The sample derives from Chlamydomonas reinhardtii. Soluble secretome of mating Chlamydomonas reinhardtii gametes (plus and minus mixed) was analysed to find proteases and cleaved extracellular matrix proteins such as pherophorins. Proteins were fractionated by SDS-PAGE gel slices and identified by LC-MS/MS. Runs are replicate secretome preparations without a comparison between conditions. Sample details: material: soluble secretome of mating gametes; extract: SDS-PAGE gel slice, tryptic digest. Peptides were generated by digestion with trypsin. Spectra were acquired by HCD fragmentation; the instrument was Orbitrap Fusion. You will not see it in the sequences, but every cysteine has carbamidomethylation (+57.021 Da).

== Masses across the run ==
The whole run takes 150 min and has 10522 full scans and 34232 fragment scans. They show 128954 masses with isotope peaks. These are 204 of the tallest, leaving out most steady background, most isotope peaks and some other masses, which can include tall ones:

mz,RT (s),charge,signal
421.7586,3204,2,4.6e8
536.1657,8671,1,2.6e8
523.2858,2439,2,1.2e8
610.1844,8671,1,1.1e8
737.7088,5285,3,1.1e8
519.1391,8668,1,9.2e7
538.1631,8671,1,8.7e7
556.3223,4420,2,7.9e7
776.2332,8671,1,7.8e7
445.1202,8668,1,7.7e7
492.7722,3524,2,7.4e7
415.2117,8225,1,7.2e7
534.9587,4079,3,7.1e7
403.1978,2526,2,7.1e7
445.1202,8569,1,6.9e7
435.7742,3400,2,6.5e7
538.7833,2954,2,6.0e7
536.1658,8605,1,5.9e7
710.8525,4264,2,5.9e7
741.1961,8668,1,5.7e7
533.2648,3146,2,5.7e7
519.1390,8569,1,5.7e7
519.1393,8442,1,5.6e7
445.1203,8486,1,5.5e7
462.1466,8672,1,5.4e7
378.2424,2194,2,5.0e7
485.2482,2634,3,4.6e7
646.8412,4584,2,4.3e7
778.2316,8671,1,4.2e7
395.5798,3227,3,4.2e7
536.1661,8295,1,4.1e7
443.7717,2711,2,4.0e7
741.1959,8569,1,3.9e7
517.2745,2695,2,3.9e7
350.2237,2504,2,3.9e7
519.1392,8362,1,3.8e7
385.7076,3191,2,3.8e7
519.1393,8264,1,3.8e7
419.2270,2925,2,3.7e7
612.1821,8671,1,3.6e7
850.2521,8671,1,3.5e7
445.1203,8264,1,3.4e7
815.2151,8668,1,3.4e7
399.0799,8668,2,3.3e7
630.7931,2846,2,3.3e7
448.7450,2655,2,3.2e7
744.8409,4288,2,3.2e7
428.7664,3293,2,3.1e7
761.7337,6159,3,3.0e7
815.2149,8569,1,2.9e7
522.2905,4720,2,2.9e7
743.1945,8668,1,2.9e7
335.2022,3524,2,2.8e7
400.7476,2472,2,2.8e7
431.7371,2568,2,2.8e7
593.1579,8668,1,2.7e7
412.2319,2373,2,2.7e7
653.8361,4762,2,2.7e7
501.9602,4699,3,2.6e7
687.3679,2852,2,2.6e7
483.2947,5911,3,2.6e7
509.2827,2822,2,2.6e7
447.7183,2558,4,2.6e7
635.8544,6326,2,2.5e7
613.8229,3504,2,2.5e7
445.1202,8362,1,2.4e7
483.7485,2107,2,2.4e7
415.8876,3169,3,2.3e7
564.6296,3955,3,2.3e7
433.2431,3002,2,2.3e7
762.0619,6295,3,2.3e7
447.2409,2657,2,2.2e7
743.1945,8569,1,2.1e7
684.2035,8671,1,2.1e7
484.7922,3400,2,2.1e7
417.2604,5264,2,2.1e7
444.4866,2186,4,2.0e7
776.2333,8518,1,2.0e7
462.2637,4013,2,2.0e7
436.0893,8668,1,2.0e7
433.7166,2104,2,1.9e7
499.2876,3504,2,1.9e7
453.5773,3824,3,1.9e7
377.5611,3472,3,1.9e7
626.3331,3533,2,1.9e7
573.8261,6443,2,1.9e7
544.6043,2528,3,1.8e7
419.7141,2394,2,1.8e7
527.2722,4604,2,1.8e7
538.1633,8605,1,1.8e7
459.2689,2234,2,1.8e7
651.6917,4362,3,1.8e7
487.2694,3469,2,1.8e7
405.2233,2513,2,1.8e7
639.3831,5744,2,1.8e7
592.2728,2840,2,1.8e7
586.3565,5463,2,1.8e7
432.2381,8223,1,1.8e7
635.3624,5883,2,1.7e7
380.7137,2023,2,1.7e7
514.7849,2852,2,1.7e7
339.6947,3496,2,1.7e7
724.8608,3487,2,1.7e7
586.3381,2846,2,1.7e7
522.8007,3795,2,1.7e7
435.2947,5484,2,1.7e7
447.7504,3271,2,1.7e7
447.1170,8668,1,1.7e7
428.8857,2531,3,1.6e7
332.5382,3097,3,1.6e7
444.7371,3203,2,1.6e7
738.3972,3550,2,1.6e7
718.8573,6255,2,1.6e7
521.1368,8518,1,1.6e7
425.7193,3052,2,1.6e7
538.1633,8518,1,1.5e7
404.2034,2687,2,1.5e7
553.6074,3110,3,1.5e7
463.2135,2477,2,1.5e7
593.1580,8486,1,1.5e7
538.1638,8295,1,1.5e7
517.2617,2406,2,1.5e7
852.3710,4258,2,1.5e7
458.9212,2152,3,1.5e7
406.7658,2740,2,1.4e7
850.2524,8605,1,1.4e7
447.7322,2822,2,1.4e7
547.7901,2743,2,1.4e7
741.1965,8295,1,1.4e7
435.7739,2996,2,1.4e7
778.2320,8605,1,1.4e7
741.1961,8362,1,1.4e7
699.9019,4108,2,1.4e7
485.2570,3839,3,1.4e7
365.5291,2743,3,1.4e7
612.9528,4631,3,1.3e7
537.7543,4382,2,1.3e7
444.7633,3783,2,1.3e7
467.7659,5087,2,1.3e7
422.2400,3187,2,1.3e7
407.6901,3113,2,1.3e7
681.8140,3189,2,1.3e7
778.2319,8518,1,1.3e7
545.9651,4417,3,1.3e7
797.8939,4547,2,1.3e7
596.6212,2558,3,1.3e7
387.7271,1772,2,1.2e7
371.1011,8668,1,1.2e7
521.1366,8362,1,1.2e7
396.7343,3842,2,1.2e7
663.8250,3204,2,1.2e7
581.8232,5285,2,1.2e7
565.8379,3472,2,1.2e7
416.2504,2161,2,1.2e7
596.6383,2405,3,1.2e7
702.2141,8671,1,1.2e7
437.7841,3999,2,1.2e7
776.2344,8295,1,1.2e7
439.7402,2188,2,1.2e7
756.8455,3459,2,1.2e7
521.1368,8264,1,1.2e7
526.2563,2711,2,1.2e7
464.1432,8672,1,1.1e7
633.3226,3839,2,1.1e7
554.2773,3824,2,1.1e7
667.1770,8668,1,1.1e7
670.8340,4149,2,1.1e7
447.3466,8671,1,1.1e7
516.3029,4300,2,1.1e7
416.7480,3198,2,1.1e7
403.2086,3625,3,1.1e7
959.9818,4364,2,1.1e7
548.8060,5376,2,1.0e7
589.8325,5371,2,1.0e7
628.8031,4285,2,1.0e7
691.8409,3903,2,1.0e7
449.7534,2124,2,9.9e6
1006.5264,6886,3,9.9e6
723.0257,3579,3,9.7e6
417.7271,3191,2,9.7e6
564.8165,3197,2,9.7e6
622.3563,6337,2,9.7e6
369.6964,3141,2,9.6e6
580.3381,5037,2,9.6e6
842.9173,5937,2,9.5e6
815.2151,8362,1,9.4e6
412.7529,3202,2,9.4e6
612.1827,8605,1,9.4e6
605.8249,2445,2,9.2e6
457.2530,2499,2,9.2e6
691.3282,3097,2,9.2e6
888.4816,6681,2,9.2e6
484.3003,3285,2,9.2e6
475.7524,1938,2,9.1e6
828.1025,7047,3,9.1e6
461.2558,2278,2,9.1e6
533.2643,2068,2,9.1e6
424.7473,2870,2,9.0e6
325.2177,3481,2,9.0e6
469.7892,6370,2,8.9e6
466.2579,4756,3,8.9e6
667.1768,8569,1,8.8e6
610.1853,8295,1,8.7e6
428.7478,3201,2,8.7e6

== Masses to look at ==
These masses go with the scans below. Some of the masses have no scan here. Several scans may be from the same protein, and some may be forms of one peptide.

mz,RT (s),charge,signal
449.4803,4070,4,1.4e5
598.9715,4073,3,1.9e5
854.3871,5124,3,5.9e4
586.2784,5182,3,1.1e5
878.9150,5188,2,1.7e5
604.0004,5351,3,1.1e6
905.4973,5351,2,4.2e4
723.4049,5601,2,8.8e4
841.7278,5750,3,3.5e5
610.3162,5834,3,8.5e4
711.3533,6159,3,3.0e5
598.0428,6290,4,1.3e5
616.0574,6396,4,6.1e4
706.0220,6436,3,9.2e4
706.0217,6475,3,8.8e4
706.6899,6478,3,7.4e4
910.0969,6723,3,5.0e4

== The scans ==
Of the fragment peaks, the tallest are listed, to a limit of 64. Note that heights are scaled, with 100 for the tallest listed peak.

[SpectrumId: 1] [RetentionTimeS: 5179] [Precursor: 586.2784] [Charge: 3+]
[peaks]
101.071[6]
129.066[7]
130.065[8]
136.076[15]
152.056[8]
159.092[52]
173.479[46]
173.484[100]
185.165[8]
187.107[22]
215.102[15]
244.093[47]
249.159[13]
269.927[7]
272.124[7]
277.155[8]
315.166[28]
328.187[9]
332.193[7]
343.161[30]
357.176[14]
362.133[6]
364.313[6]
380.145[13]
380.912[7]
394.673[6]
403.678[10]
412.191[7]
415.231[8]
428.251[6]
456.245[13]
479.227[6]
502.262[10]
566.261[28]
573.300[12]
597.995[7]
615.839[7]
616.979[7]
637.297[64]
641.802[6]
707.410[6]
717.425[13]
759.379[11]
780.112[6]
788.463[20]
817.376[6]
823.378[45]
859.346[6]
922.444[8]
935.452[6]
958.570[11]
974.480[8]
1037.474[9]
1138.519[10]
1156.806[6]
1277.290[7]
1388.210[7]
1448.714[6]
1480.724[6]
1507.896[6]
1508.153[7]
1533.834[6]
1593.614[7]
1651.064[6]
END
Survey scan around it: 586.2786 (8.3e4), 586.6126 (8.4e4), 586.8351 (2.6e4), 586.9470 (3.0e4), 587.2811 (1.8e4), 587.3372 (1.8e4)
Suggested sequence: GADVIYTDVWASM(+15.99)GQK
Assignment confidence: 0.99
Peak annotations: [(332.193, "y3+"), (479.227, "y4+"), (566.261, "y5+"), (637.297, "y6+"), (823.378, "y7+"), (412.191, "y7++"), (922.444, "y8+"), (1037.474, "y9+"), (1138.519, "y10+"), (129.066, "b2+"), (244.093, "b3+"), (343.161, "b4+"), (456.245, "b5+"), (315.166, "y3-NH3+"), (415.231, "y4-CH4SO+"), (502.262, "y5-CH4SO+"), (573.300, "y6-CH4SO+"), (759.379, "y7-CH4SO+"), (403.678, "y7-NH3++"), (817.376, "b8-H2O+"), (101.071, "a2+"), (428.251, "a5+"), (187.107, "int. DV-CO"), (215.102, "int. DV"), (249.159, "int. IY-CO"), (277.155, "int. IY"), (328.187, "int. DVI"), (362.133, "int. YTD-H2O"), (380.145, "int. YTD"), (136.076, "Y immonium"), (159.092, "W immonium")]

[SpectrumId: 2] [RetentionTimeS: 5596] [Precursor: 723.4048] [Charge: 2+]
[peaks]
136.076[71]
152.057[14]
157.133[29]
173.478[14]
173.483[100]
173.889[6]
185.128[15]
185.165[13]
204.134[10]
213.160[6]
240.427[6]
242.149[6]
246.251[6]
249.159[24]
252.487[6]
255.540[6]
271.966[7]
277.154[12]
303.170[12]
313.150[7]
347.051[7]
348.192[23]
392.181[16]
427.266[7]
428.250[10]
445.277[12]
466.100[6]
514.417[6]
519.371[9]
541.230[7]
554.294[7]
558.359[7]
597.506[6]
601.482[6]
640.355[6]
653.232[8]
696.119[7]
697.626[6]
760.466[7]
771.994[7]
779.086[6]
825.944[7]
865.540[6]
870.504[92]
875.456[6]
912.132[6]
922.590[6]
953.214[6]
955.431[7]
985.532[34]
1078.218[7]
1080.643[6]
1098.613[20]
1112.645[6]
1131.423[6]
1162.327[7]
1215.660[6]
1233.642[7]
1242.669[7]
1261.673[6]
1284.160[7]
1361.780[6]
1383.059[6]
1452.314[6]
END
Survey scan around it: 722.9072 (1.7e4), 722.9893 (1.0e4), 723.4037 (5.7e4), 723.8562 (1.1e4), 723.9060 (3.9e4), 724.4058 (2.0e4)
Suggested sequence: ALYLDPNTIQLGK
Assignment confidence: 0.99
Peak annotations: [(204.134, "y2+"), (445.277, "y4+"), (558.359, "y5+"), (870.504, "y8+"), (985.532, "y9+"), (1098.613, "y10+"), (1261.673, "y11+"), (185.128, "b2+"), (348.192, "b3+"), (1242.669, "b11+"), (427.266, "y4-H2O+"), (428.250, "y4-NH3+"), (157.133, "a2+"), (242.149, "int. IQ"), (249.159, "int. LY-CO"), (277.154, "int. LY"), (313.150, "int. PNT"), (392.181, "int. YLD"), (554.294, "int. PNTIQ"), (136.076, "Y immonium")]

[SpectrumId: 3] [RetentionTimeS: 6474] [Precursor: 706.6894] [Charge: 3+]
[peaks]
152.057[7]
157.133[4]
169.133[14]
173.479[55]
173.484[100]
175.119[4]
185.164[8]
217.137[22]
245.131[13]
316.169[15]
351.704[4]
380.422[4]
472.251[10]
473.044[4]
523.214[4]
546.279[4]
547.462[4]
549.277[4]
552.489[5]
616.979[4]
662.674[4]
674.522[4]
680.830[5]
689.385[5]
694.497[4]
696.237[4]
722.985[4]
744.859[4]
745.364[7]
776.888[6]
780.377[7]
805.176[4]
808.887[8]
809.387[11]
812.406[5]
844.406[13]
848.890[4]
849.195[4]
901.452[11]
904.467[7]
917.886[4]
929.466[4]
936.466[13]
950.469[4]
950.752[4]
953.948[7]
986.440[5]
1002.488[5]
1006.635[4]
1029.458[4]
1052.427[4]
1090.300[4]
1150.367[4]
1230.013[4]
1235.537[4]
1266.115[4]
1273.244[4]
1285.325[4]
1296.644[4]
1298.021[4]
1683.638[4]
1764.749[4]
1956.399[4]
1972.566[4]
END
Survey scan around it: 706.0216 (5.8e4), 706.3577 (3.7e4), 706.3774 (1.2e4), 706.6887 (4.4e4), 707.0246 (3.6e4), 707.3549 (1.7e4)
Suggested sequence: LMALAGAQALFM(+15.99)HCLPAER at M+2
Assignment confidence: 0.99
Peak annotations: [(175.119, "y1+"), (472.251, "y4+"), (745.364, "y6+"), (1029.458, "y8+"), (680.830, "y11++"), (744.859, "y12++"), (780.377, "y13++"), (808.887, "y14++"), (844.406, "y15++"), (936.466, "y17++"), (245.131, "b2+"), (316.169, "b3+"), (1296.644, "y11-CH4SO+"), (776.888, "y14-CH4SO++"), (812.406, "y15-CH4SO++"), (904.467, "y17-CH4SO++"), (217.137, "a2+"), (809.387, "y14++ M+1")]

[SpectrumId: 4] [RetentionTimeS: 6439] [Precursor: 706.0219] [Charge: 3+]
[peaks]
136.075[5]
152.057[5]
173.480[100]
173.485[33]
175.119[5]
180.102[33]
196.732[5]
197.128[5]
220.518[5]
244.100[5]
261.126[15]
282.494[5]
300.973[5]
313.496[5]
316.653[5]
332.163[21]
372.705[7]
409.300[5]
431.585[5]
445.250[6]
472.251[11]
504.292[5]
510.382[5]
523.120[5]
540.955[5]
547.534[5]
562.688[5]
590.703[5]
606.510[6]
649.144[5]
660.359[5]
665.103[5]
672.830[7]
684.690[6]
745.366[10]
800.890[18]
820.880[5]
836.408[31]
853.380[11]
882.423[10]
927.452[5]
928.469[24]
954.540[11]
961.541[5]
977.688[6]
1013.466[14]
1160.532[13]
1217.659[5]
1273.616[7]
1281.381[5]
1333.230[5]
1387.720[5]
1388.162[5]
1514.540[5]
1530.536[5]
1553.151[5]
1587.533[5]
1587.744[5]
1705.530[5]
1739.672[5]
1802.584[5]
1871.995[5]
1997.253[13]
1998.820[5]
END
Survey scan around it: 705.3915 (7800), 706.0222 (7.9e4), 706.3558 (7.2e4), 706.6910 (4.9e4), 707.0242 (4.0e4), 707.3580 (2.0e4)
Suggested sequence: LM(+15.99)ALAGAQALFMHCLPAER
Assignment confidence: 0.99
Peak annotations: [(175.119, "y1+"), (472.251, "y4+"), (745.366, "y6+"), (882.423, "y7+"), (1013.466, "y8+"), (1160.532, "y9+"), (1273.616, "y10+"), (672.830, "y11++"), (800.890, "y14++"), (836.408, "y15++"), (928.469, "y17++"), (261.126, "b2+"), (332.163, "b3+"), (445.250, "b4+"), (197.128, "b2-CH4SO+"), (684.690, "precursor-CH4SO+++")]

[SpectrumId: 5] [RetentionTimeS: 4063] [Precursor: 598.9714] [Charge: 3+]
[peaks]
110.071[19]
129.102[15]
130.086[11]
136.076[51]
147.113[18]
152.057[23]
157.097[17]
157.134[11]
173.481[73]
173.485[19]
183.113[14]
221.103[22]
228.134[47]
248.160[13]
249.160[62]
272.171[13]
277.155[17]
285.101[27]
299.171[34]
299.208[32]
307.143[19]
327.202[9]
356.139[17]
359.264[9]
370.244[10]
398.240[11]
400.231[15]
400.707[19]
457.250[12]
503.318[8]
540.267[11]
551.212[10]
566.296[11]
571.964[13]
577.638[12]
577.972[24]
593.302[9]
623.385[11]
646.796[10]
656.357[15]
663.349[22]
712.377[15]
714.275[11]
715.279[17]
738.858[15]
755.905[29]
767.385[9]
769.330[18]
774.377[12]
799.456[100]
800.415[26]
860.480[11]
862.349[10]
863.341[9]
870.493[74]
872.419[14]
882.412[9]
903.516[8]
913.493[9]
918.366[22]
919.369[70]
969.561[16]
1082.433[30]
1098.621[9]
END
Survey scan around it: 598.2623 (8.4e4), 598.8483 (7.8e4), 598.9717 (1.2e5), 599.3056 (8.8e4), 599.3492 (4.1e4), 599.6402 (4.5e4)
Suggested sequence: M(+15.99)HAQN(+0.98)GILLHCLAATK
Assignment confidence: 0.95
Peak annotations: [(147.113, "y1+"), (248.160, "y2+"), (503.318, "y5+"), (663.349, "y6+"), (800.415, "y7+"), (400.707, "y7++"), (913.493, "y8+"), (457.250, "y8++"), (656.357, "y12++"), (755.905, "y14++"), (285.101, "b2+"), (356.139, "b3+"), (769.330, "b7+"), (882.412, "b8+"), (646.796, "b11++"), (738.858, "b13++"), (774.377, "b14++"), (129.102, "y1-H2O+"), (130.086, "y1-NH3+"), (221.103, "b2-CH4SO+"), (577.638, "precursor-CH4SO+++"), (110.071, "H immonium"), (577.972, "precursor-CH4SO+++ M+1")]

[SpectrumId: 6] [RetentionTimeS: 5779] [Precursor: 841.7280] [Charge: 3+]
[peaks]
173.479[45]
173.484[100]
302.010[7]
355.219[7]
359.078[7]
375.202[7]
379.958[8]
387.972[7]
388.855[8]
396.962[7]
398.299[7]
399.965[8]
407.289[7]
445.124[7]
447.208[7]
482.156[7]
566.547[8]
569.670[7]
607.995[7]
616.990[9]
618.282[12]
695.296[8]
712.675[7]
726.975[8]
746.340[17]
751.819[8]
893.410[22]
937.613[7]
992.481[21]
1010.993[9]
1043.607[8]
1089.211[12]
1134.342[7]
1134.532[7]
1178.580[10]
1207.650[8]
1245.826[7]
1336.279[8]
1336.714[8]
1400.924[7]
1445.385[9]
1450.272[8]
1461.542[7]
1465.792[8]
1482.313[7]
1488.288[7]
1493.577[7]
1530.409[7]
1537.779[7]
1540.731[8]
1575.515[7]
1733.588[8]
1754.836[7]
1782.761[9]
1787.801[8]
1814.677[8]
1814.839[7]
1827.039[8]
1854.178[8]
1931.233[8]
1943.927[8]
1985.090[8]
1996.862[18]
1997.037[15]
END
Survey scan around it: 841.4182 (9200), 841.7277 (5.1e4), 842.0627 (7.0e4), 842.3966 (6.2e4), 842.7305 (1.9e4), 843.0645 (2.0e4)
Suggested sequence: GLETTDGVMESPQSVVFQEAENR
Assignment confidence: 0.60
Peak annotations: [(618.282, "y5+"), (746.340, "y6+"), (893.410, "y7+"), (447.208, "y7++"), (992.481, "y8+"), (1178.580, "y10+")]

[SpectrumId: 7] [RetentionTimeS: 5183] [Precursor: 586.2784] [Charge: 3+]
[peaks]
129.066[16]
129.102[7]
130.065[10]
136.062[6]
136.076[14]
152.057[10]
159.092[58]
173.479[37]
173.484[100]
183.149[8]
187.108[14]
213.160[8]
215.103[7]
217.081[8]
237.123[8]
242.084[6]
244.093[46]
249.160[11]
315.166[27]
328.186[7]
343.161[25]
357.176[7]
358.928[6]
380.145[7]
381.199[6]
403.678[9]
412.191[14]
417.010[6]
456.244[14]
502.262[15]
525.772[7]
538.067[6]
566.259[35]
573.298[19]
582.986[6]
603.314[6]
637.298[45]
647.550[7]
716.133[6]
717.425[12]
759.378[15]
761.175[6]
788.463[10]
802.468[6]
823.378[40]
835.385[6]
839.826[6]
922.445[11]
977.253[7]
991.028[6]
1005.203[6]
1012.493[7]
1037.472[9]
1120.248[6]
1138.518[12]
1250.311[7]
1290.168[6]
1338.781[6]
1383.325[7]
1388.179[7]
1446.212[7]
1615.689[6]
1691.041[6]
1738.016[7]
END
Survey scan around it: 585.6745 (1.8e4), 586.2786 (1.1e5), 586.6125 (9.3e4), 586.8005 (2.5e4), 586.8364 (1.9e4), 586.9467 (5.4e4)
The same precursor as scan 1 and at about the same time. The peaks in common include scan 1's b5+, y5+, y6+, y7+, y7++, y8+, y9+ and y10+.
Suggested sequence: GADVIYTDVWASM(+15.99)GQK
Assignment confidence: 0.99
Peak annotations: [(566.259, "y5+"), (637.298, "y6+"), (823.378, "y7+"), (412.191, "y7++"), (922.445, "y8+"), (1037.472, "y9+"), (1138.518, "y10+"), (129.066, "b2+"), (244.093, "b3+"), (343.161, "b4+"), (456.244, "b5+"), (835.385, "b8+"), (129.102, "y1-H2O+"), (315.166, "y3-NH3+"), (502.262, "y5-CH4SO+"), (573.298, "y6-CH4SO+"), (759.378, "y7-CH4SO+"), (403.678, "y7-NH3++"), (187.108, "int. DV-CO"), (213.160, "int. VI"), (215.103, "int. DV"), (217.081, "int. TD"), (328.186, "int. DVI"), (380.145, "int. YTD"), (136.076, "Y immonium"), (159.092, "W immonium")]

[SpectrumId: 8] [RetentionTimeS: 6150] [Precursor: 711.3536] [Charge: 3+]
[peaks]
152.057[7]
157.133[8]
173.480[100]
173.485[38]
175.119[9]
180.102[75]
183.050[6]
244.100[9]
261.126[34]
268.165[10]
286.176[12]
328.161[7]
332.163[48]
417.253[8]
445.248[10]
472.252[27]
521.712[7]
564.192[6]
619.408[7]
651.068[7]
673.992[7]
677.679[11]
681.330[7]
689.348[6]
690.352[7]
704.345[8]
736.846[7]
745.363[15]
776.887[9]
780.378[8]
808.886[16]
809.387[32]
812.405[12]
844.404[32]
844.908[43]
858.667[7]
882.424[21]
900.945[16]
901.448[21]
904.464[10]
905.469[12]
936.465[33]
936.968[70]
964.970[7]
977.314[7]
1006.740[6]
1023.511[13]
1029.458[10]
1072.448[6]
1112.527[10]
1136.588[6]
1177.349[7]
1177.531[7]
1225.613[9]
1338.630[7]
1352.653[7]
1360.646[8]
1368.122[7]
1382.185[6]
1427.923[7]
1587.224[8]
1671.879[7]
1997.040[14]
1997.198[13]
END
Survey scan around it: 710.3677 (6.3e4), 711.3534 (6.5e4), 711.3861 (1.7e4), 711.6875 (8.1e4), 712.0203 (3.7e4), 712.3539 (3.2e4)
Against scan 4, the neutral mass is about 16.00 Da heavier. Shared peaks include scan 4's b2+, b3+, b4+, y1+, y4+, y6+ and y7+. Shifted by that mass, divided by the ion's charge: that scan's y8+ to 1029.458, y14++ to 808.886, y15++ to 844.404, y17++ to 936.465.
Suggested sequence: LM(+15.99)ALAGAQALFM(+15.99)HCLPAER
Assignment confidence: 0.99
Peak annotations: [(175.119, "y1+"), (472.252, "y4+"), (745.363, "y6+"), (882.424, "y7+"), (1029.458, "y8+"), (1360.646, "y11+"), (780.378, "y13++"), (808.886, "y14++"), (844.404, "y15++"), (900.945, "y16++"), (936.465, "y17++"), (261.126, "b2+"), (332.163, "b3+"), (445.248, "b4+"), (1112.527, "y9-CH4SO+"), (1225.613, "y10-CH4SO+"), (776.887, "y14-CH4SO++"), (812.405, "y15-CH4SO++"), (904.464, "y17-CH4SO++"), (268.165, "b3-CH4SO+"), (417.253, "a4+"), (328.161, "int. AGAQ"), (844.908, "y15++ M+1"), (901.448, "y16++ M+1"), (936.968, "y17++ M+1")]

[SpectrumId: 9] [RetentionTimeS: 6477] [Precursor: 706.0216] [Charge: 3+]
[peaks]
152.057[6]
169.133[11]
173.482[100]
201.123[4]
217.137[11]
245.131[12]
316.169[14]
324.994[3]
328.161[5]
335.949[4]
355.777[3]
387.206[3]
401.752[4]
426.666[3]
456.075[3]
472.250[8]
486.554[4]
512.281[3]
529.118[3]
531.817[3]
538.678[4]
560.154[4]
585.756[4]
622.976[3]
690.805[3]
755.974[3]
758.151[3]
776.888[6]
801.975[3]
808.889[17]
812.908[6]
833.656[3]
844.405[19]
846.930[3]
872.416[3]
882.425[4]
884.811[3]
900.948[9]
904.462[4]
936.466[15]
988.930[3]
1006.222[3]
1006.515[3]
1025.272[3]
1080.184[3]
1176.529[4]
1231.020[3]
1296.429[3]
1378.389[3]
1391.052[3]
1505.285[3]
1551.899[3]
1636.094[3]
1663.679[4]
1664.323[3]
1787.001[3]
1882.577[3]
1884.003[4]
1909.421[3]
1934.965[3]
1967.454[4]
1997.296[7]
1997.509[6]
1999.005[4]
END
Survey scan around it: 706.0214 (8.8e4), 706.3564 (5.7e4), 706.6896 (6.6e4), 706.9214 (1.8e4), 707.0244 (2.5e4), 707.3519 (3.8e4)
Against scan 8, the neutral mass is about 16.00 Da lighter. Recurring here: that scan's y4+, y7+, y14++, y15++, y16++ and y17++. Moved by the same mass: that scan's b2+ to 245.131, b3+ to 316.169.
Suggested sequence: LMALAGAQALFM(+15.99)HCLPAER
Assignment confidence: 0.90
Peak annotations: [(472.250, "y4+"), (882.425, "y7+"), (1176.529, "y9+"), (808.889, "y14++"), (844.405, "y15++"), (900.948, "y16++"), (936.466, "y17++"), (245.131, "b2+"), (316.169, "b3+"), (776.888, "y14-CH4SO++"), (904.462, "y17-CH4SO++"), (217.137, "a2+"), (328.161, "int. AGAQ"), (387.206, "int. MALA")]

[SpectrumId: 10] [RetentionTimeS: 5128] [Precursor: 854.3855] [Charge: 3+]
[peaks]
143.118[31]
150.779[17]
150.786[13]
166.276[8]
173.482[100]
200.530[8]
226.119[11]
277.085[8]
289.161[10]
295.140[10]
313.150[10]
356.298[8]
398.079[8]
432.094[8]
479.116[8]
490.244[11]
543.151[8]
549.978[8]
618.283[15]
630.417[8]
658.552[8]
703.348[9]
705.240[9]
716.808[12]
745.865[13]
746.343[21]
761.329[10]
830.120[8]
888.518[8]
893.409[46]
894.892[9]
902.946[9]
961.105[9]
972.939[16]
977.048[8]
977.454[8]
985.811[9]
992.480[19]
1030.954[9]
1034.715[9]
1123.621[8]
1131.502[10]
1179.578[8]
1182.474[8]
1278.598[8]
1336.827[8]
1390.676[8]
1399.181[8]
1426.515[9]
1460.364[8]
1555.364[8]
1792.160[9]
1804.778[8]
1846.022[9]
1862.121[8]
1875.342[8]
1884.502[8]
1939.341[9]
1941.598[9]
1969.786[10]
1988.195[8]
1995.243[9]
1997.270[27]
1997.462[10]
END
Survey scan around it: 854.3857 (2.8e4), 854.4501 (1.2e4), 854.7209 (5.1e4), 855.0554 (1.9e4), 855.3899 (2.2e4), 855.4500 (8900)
Suggested sequence: GLETTDGVM(+15.99)ESPQSVVFQEAENR with a sodium ion in place of a proton (+21.982 Da) (unlocalised)
Assignment confidence: 0.40
Peak annotations: [(289.161, "y2+"), (618.283, "y5+"), (746.343, "y6+"), (893.409, "y7+"), (992.480, "y8+"), (745.865, "y13++"), (894.892, "y15++"), (972.939, "y17++"), (1131.502, "y20++"), (143.118, "a2+"), (295.140, "int. SPQ-H2O"), (313.150, "int. SPQ")]

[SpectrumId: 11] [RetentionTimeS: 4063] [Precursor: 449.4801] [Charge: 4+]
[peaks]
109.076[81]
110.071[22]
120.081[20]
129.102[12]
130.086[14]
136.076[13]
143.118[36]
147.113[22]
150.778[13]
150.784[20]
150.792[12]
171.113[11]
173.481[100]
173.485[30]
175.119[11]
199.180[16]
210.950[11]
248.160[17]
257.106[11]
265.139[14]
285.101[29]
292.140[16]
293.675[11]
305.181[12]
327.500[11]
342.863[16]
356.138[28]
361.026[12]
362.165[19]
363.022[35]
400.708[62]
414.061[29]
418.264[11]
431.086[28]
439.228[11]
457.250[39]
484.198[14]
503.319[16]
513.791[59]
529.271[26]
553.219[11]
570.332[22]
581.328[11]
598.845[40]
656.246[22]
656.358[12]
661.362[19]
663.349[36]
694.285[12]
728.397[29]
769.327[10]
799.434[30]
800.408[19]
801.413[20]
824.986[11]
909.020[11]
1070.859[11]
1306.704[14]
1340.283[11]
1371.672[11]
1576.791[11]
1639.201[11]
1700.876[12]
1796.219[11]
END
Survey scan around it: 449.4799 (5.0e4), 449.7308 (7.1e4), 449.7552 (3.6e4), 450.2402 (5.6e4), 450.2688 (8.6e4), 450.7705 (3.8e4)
Same neutral mass as scan 5, at another charge and at about the same time. Recurring here: that scan's y1+, y2+, y5+, y6+, y7+, y7++, y8++ and y12++.
Suggested sequence: M(+15.99)HAQN(+0.98)GILLHCLAATK
Assignment confidence: 0.98
Peak annotations: [(147.113, "y1+"), (248.160, "y2+"), (503.319, "y5+"), (663.349, "y6+"), (800.408, "y7+"), (400.708, "y7++"), (457.250, "y8++"), (513.791, "y9++"), (342.863, "y9+++"), (570.332, "y10++"), (598.845, "y11++"), (656.358, "y12++"), (285.101, "b2+"), (356.138, "b3+"), (484.198, "b4+"), (656.246, "b6+"), (769.327, "b7+"), (129.102, "y1-H2O+"), (130.086, "y1-NH3+"), (292.140, "b3-CH4SO+"), (257.106, "a2+"), (110.071, "H immonium"), (801.413, "y7+ M+1")]

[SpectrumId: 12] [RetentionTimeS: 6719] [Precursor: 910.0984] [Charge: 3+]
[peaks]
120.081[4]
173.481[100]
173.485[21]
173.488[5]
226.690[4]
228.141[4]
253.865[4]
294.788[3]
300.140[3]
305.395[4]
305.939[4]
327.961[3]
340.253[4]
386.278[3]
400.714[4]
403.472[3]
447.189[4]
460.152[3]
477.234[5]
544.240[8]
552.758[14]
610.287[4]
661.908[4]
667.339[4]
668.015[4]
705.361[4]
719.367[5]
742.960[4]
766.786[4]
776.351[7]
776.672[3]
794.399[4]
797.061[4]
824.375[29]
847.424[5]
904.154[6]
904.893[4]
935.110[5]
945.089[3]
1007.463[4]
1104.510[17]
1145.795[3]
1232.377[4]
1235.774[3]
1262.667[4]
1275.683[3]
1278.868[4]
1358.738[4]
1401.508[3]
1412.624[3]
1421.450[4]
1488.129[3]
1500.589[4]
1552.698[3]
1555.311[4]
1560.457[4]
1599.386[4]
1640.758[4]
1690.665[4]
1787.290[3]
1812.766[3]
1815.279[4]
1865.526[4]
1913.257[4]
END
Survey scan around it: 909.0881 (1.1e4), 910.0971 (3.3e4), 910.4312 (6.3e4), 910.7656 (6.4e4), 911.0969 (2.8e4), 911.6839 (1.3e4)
Suggested sequence: LSFEFVVVCPPGYEPCQSTVEGAR
Assignment confidence: 0.90
Peak annotations: [(719.367, "y7+"), (847.424, "y8+"), (1007.463, "y9+"), (1104.510, "y10+"), (552.758, "y10++"), (824.375, "y15++"), (477.234, "b4+"), (544.240, "y10-NH3++"), (705.361, "b6-H2O+"), (447.189, "int. PGYE"), (120.081, "F immonium")]

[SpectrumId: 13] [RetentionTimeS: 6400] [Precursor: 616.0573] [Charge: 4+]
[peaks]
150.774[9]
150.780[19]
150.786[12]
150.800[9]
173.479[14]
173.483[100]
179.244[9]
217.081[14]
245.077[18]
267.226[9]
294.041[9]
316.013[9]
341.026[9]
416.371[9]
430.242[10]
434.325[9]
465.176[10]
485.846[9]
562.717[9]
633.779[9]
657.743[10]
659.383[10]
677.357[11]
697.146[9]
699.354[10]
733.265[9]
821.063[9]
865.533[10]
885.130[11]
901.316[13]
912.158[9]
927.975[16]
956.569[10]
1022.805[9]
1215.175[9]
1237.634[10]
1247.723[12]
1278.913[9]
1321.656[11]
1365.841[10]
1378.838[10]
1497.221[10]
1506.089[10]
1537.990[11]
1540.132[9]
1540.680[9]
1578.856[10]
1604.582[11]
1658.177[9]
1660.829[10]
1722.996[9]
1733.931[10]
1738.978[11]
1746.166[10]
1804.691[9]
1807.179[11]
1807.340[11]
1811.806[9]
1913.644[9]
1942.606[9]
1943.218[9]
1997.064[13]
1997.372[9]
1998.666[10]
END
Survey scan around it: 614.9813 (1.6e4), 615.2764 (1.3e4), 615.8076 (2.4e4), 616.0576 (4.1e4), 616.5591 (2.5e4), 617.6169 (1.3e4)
Suggested sequence: DESFKPFAGQTMAMIFTKPSAR at M+1
Assignment confidence: 0.60
Peak annotations: [(430.242, "y4+"), (659.383, "y6+"), (677.357, "y12++"), (245.077, "b2+"), (217.081, "a2+")]

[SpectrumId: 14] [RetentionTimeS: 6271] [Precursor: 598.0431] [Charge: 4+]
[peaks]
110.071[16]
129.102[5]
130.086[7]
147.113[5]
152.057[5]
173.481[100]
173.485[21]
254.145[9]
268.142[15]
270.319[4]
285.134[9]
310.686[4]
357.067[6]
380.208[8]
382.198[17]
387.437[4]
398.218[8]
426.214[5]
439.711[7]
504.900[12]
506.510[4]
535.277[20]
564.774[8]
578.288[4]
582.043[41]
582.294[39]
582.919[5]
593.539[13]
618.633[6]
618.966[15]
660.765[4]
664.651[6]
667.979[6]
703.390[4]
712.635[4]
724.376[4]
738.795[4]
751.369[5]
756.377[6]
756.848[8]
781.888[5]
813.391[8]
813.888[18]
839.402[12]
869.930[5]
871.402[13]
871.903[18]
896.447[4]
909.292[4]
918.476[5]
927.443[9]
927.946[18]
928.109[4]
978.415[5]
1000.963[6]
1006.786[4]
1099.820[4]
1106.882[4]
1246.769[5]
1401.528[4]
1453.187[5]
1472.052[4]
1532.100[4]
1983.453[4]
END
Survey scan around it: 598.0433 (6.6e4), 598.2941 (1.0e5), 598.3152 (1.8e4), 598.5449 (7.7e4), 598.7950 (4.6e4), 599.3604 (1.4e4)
Suggested sequence: HFLHLDDFSRDELLDM(+15.99)LEK
Assignment confidence: 0.99
Peak annotations: [(147.113, "y1+"), (756.377, "y12++"), (813.888, "y13++"), (871.402, "y14++"), (927.946, "y15++"), (618.966, "y15+++"), (664.651, "y16+++"), (751.369, "y18+++"), (285.134, "b2+"), (398.218, "b3+"), (535.277, "b4+"), (268.142, "b4++"), (382.198, "b6++"), (439.711, "b7++"), (756.848, "b12++"), (504.900, "b12+++"), (813.391, "b13++"), (869.930, "b14++"), (927.443, "b15++"), (618.633, "b15+++"), (1000.963, "b16++"), (129.102, "y1-H2O+"), (130.086, "y1-NH3+"), (724.376, "y12-CH4SO++"), (781.888, "y13-CH4SO++"), (839.402, "y14-CH4SO++"), (380.208, "b3-H2O+"), (582.043, "precursor-CH4SO++++"), (593.539, "precursor-H2O++++"), (110.071, "H immonium"), (582.294, "precursor-CH4SO++++ M+1"), (871.903, "y14++ M+1")]

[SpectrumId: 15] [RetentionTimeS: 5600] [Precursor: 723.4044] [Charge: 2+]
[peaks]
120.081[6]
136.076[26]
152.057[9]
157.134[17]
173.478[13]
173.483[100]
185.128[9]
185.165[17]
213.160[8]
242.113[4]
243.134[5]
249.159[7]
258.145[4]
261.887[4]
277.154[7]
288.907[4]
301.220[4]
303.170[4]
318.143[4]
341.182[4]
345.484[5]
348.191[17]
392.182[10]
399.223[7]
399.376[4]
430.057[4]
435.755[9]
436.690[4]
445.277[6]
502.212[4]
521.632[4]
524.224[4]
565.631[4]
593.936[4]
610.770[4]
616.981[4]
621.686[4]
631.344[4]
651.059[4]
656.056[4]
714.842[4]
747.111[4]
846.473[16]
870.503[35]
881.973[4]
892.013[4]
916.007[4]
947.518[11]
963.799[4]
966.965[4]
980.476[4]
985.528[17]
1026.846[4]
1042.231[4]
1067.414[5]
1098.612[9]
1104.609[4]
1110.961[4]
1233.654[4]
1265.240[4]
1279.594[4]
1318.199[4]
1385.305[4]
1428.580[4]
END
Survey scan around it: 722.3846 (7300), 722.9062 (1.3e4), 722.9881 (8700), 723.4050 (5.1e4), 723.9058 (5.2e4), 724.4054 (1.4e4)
Same precursor as scan 2 and at about the same time. The peaks in common include scan 2's b2+, b3+, y4+, y8+, y9+ and y10+.
Suggested sequence: ALYLDPNTIQLGK
Assignment confidence: 0.80
Peak annotations: [(445.277, "y4+"), (870.503, "y8+"), (435.755, "y8++"), (985.528, "y9+"), (1098.612, "y10+"), (631.344, "y11++"), (185.128, "b2+"), (348.191, "b3+"), (157.134, "a2+"), (392.182, "int. YLD"), (136.076, "Y immonium")]

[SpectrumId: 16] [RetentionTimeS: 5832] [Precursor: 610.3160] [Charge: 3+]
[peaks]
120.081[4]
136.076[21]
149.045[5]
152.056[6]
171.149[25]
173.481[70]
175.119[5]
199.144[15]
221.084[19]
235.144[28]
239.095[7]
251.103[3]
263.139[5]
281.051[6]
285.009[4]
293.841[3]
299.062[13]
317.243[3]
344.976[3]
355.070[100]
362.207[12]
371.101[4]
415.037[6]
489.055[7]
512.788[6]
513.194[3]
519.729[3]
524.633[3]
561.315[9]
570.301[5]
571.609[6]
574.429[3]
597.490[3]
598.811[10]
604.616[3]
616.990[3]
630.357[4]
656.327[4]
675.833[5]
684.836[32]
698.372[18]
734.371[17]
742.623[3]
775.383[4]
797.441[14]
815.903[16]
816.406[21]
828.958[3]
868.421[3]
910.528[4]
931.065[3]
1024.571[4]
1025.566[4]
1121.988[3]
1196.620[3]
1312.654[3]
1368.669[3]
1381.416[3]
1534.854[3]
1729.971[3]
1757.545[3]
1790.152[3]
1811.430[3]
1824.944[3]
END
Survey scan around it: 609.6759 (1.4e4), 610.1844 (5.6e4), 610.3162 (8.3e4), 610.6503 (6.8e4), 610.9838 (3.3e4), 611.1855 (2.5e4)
Suggested sequence: VVYVGDGN(+0.98)NIVHSWLR
Assignment confidence: 0.98
Peak annotations: [(175.119, "y1+"), (561.315, "y4+"), (698.372, "y5+"), (797.441, "y6+"), (910.528, "y7+"), (1024.571, "y8+"), (512.788, "y8++"), (570.301, "y9++"), (1196.620, "y10+"), (598.811, "y10++"), (656.327, "y11++"), (1368.669, "y12+"), (684.836, "y12++"), (734.371, "y13++"), (815.903, "y14++"), (199.144, "b2+"), (362.207, "b3+"), (675.833, "y12-H2O++"), (171.149, "a2+"), (136.076, "Y immonium"), (816.406, "y14++ M+1"), (1025.566, "y8+ M+1")]

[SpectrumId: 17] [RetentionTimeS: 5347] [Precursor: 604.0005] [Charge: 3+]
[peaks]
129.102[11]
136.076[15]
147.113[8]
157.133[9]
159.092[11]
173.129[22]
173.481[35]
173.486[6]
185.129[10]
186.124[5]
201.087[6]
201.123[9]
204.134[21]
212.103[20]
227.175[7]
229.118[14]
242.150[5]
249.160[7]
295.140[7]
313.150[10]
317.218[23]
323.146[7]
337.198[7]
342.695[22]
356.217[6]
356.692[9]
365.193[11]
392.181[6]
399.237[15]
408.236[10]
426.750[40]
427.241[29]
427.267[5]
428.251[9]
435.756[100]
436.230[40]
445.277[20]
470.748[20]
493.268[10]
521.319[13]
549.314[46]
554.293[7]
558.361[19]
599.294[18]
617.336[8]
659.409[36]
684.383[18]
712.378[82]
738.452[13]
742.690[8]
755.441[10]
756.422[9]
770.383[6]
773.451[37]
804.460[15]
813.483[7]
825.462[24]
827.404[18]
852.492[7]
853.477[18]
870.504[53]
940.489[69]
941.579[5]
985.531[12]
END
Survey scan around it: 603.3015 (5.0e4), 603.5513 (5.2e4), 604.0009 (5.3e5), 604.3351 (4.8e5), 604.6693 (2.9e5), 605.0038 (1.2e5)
Against scan 2, the neutral mass is about 364.18 Da heavier. The peaks in common include scan 2's y2+, y4+, y5+, y8+ and y9+. Shifted by that mass: scan 2's b2+ to 549.314 (b6+ here), b3+ to 712.378 (b7+ here).
Suggested sequence: LGGHALYLDPNTIQLGK
Assignment confidence: 0.99
Peak annotations: [(147.113, "y1+"), (204.134, "y2+"), (317.218, "y3+"), (445.277, "y4+"), (558.361, "y5+"), (659.409, "y6+"), (773.451, "y7+"), (870.504, "y8+"), (435.756, "y8++"), (985.531, "y9+"), (493.268, "y9++"), (365.193, "b4+"), (436.230, "b5+"), (549.314, "b6+"), (712.378, "b7+"), (356.692, "b7++"), (825.462, "b8+"), (940.489, "b9+"), (470.748, "b9++"), (129.102, "y1-H2O+"), (186.124, "y2-H2O+"), (427.267, "y4-H2O+"), (428.251, "y4-NH3+"), (755.441, "y7-H2O+"), (756.422, "y7-NH3+"), (852.492, "y8-H2O+"), (853.477, "y8-NH3+"), (426.750, "y8-H2O++"), (427.241, "y8-NH3++"), (337.198, "a4+"), (408.236, "a5+"), (521.319, "a6+"), (684.383, "a7+"), (157.133, "int. AL-CO"), (185.129, "int. AL"), (201.123, "int. LD-CO"), (212.103, "int. PN"), (229.118, "int. LD"), (242.150, "int. IQ"), (295.140, "int. PNT-H2O"), (313.150, "int. PNT"), (323.146, "int. GGHA"), (392.181, "int. YLD"), (554.293, "int. PNTIQ"), (136.076, "Y immonium")]

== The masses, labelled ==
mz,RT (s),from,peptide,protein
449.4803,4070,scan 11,M(+15.99)HAQN(+0.98)GILLHCLAATK,ornithine carbamoyltransferase (A8ILJ9)
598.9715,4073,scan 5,M(+15.99)HAQN(+0.98)GILLHCLAATK,ornithine carbamoyltransferase (A8ILJ9)
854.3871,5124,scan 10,GLETTDGVM(+15.99)ESPQSVVFQEAENR with a sodium ion in place of a proton (+21.982 Da) (unlocalised) (only a guess),"ornithine carbamoyltransferase (A8ILJ9), if the peptide is right"
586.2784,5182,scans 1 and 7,GADVIYTDVWASM(+15.99)GQK,ornithine carbamoyltransferase (A8ILJ9)
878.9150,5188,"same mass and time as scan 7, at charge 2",GADVIYTDVWASM(+15.99)GQK,ornithine carbamoyltransferase (A8ILJ9)
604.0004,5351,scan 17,LGGHALYLDPNTIQLGK,ornithine carbamoyltransferase (A8ILJ9)
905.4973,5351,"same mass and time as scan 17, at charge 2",LGGHALYLDPNTIQLGK,ornithine carbamoyltransferase (A8ILJ9)
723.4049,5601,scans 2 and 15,ALYLDPNTIQLGK,ornithine carbamoyltransferase (A8ILJ9)
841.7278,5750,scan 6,GLETTDGVMESPQSVVFQEAENR (uncertain),"ornithine carbamoyltransferase (A8ILJ9), if the peptide is right"
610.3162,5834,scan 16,VVYVGDGN(+0.98)NIVHSWLR,ornithine carbamoyltransferase (A8ILJ9)
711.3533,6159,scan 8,LM(+15.99)ALAGAQALFM(+15.99)HCLPAER,ornithine carbamoyltransferase (A8ILJ9)
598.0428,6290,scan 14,HFLHLDDFSRDELLDM(+15.99)LEK,ornithine carbamoyltransferase (A8ILJ9)
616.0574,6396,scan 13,DESFKPFAGQTMAMIFTKPSAR at M+1 (uncertain),"ornithine carbamoyltransferase (A8ILJ9), if the peptide is right"
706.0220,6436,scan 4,LM(+15.99)ALAGAQALFMHCLPAER,ornithine carbamoyltransferase (A8ILJ9)
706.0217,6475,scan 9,LMALAGAQALFM(+15.99)HCLPAER,ornithine carbamoyltransferase (A8ILJ9)
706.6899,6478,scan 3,LMALAGAQALFM(+15.99)HCLPAER at M+2,ornithine carbamoyltransferase (A8ILJ9)
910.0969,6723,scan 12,LSFEFVVVCPPGYEPCQSTVEGAR,ornithine carbamoyltransferase (A8ILJ9)

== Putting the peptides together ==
- Scans 1, 2, 3, 4, 5, 7, 8, 9, 11, 12, 14, 16 and 17: 8 peptides of ornithine carbamoyltransferase (CHLRE_12g489700v5, A8ILJ9). These scans cover residues 60-78, 123-139, 210-225, 230-253, 271-286, 305-323 and 347-362 of its 364 residues. Scans 6, 10, 13 and 15 may belong here too.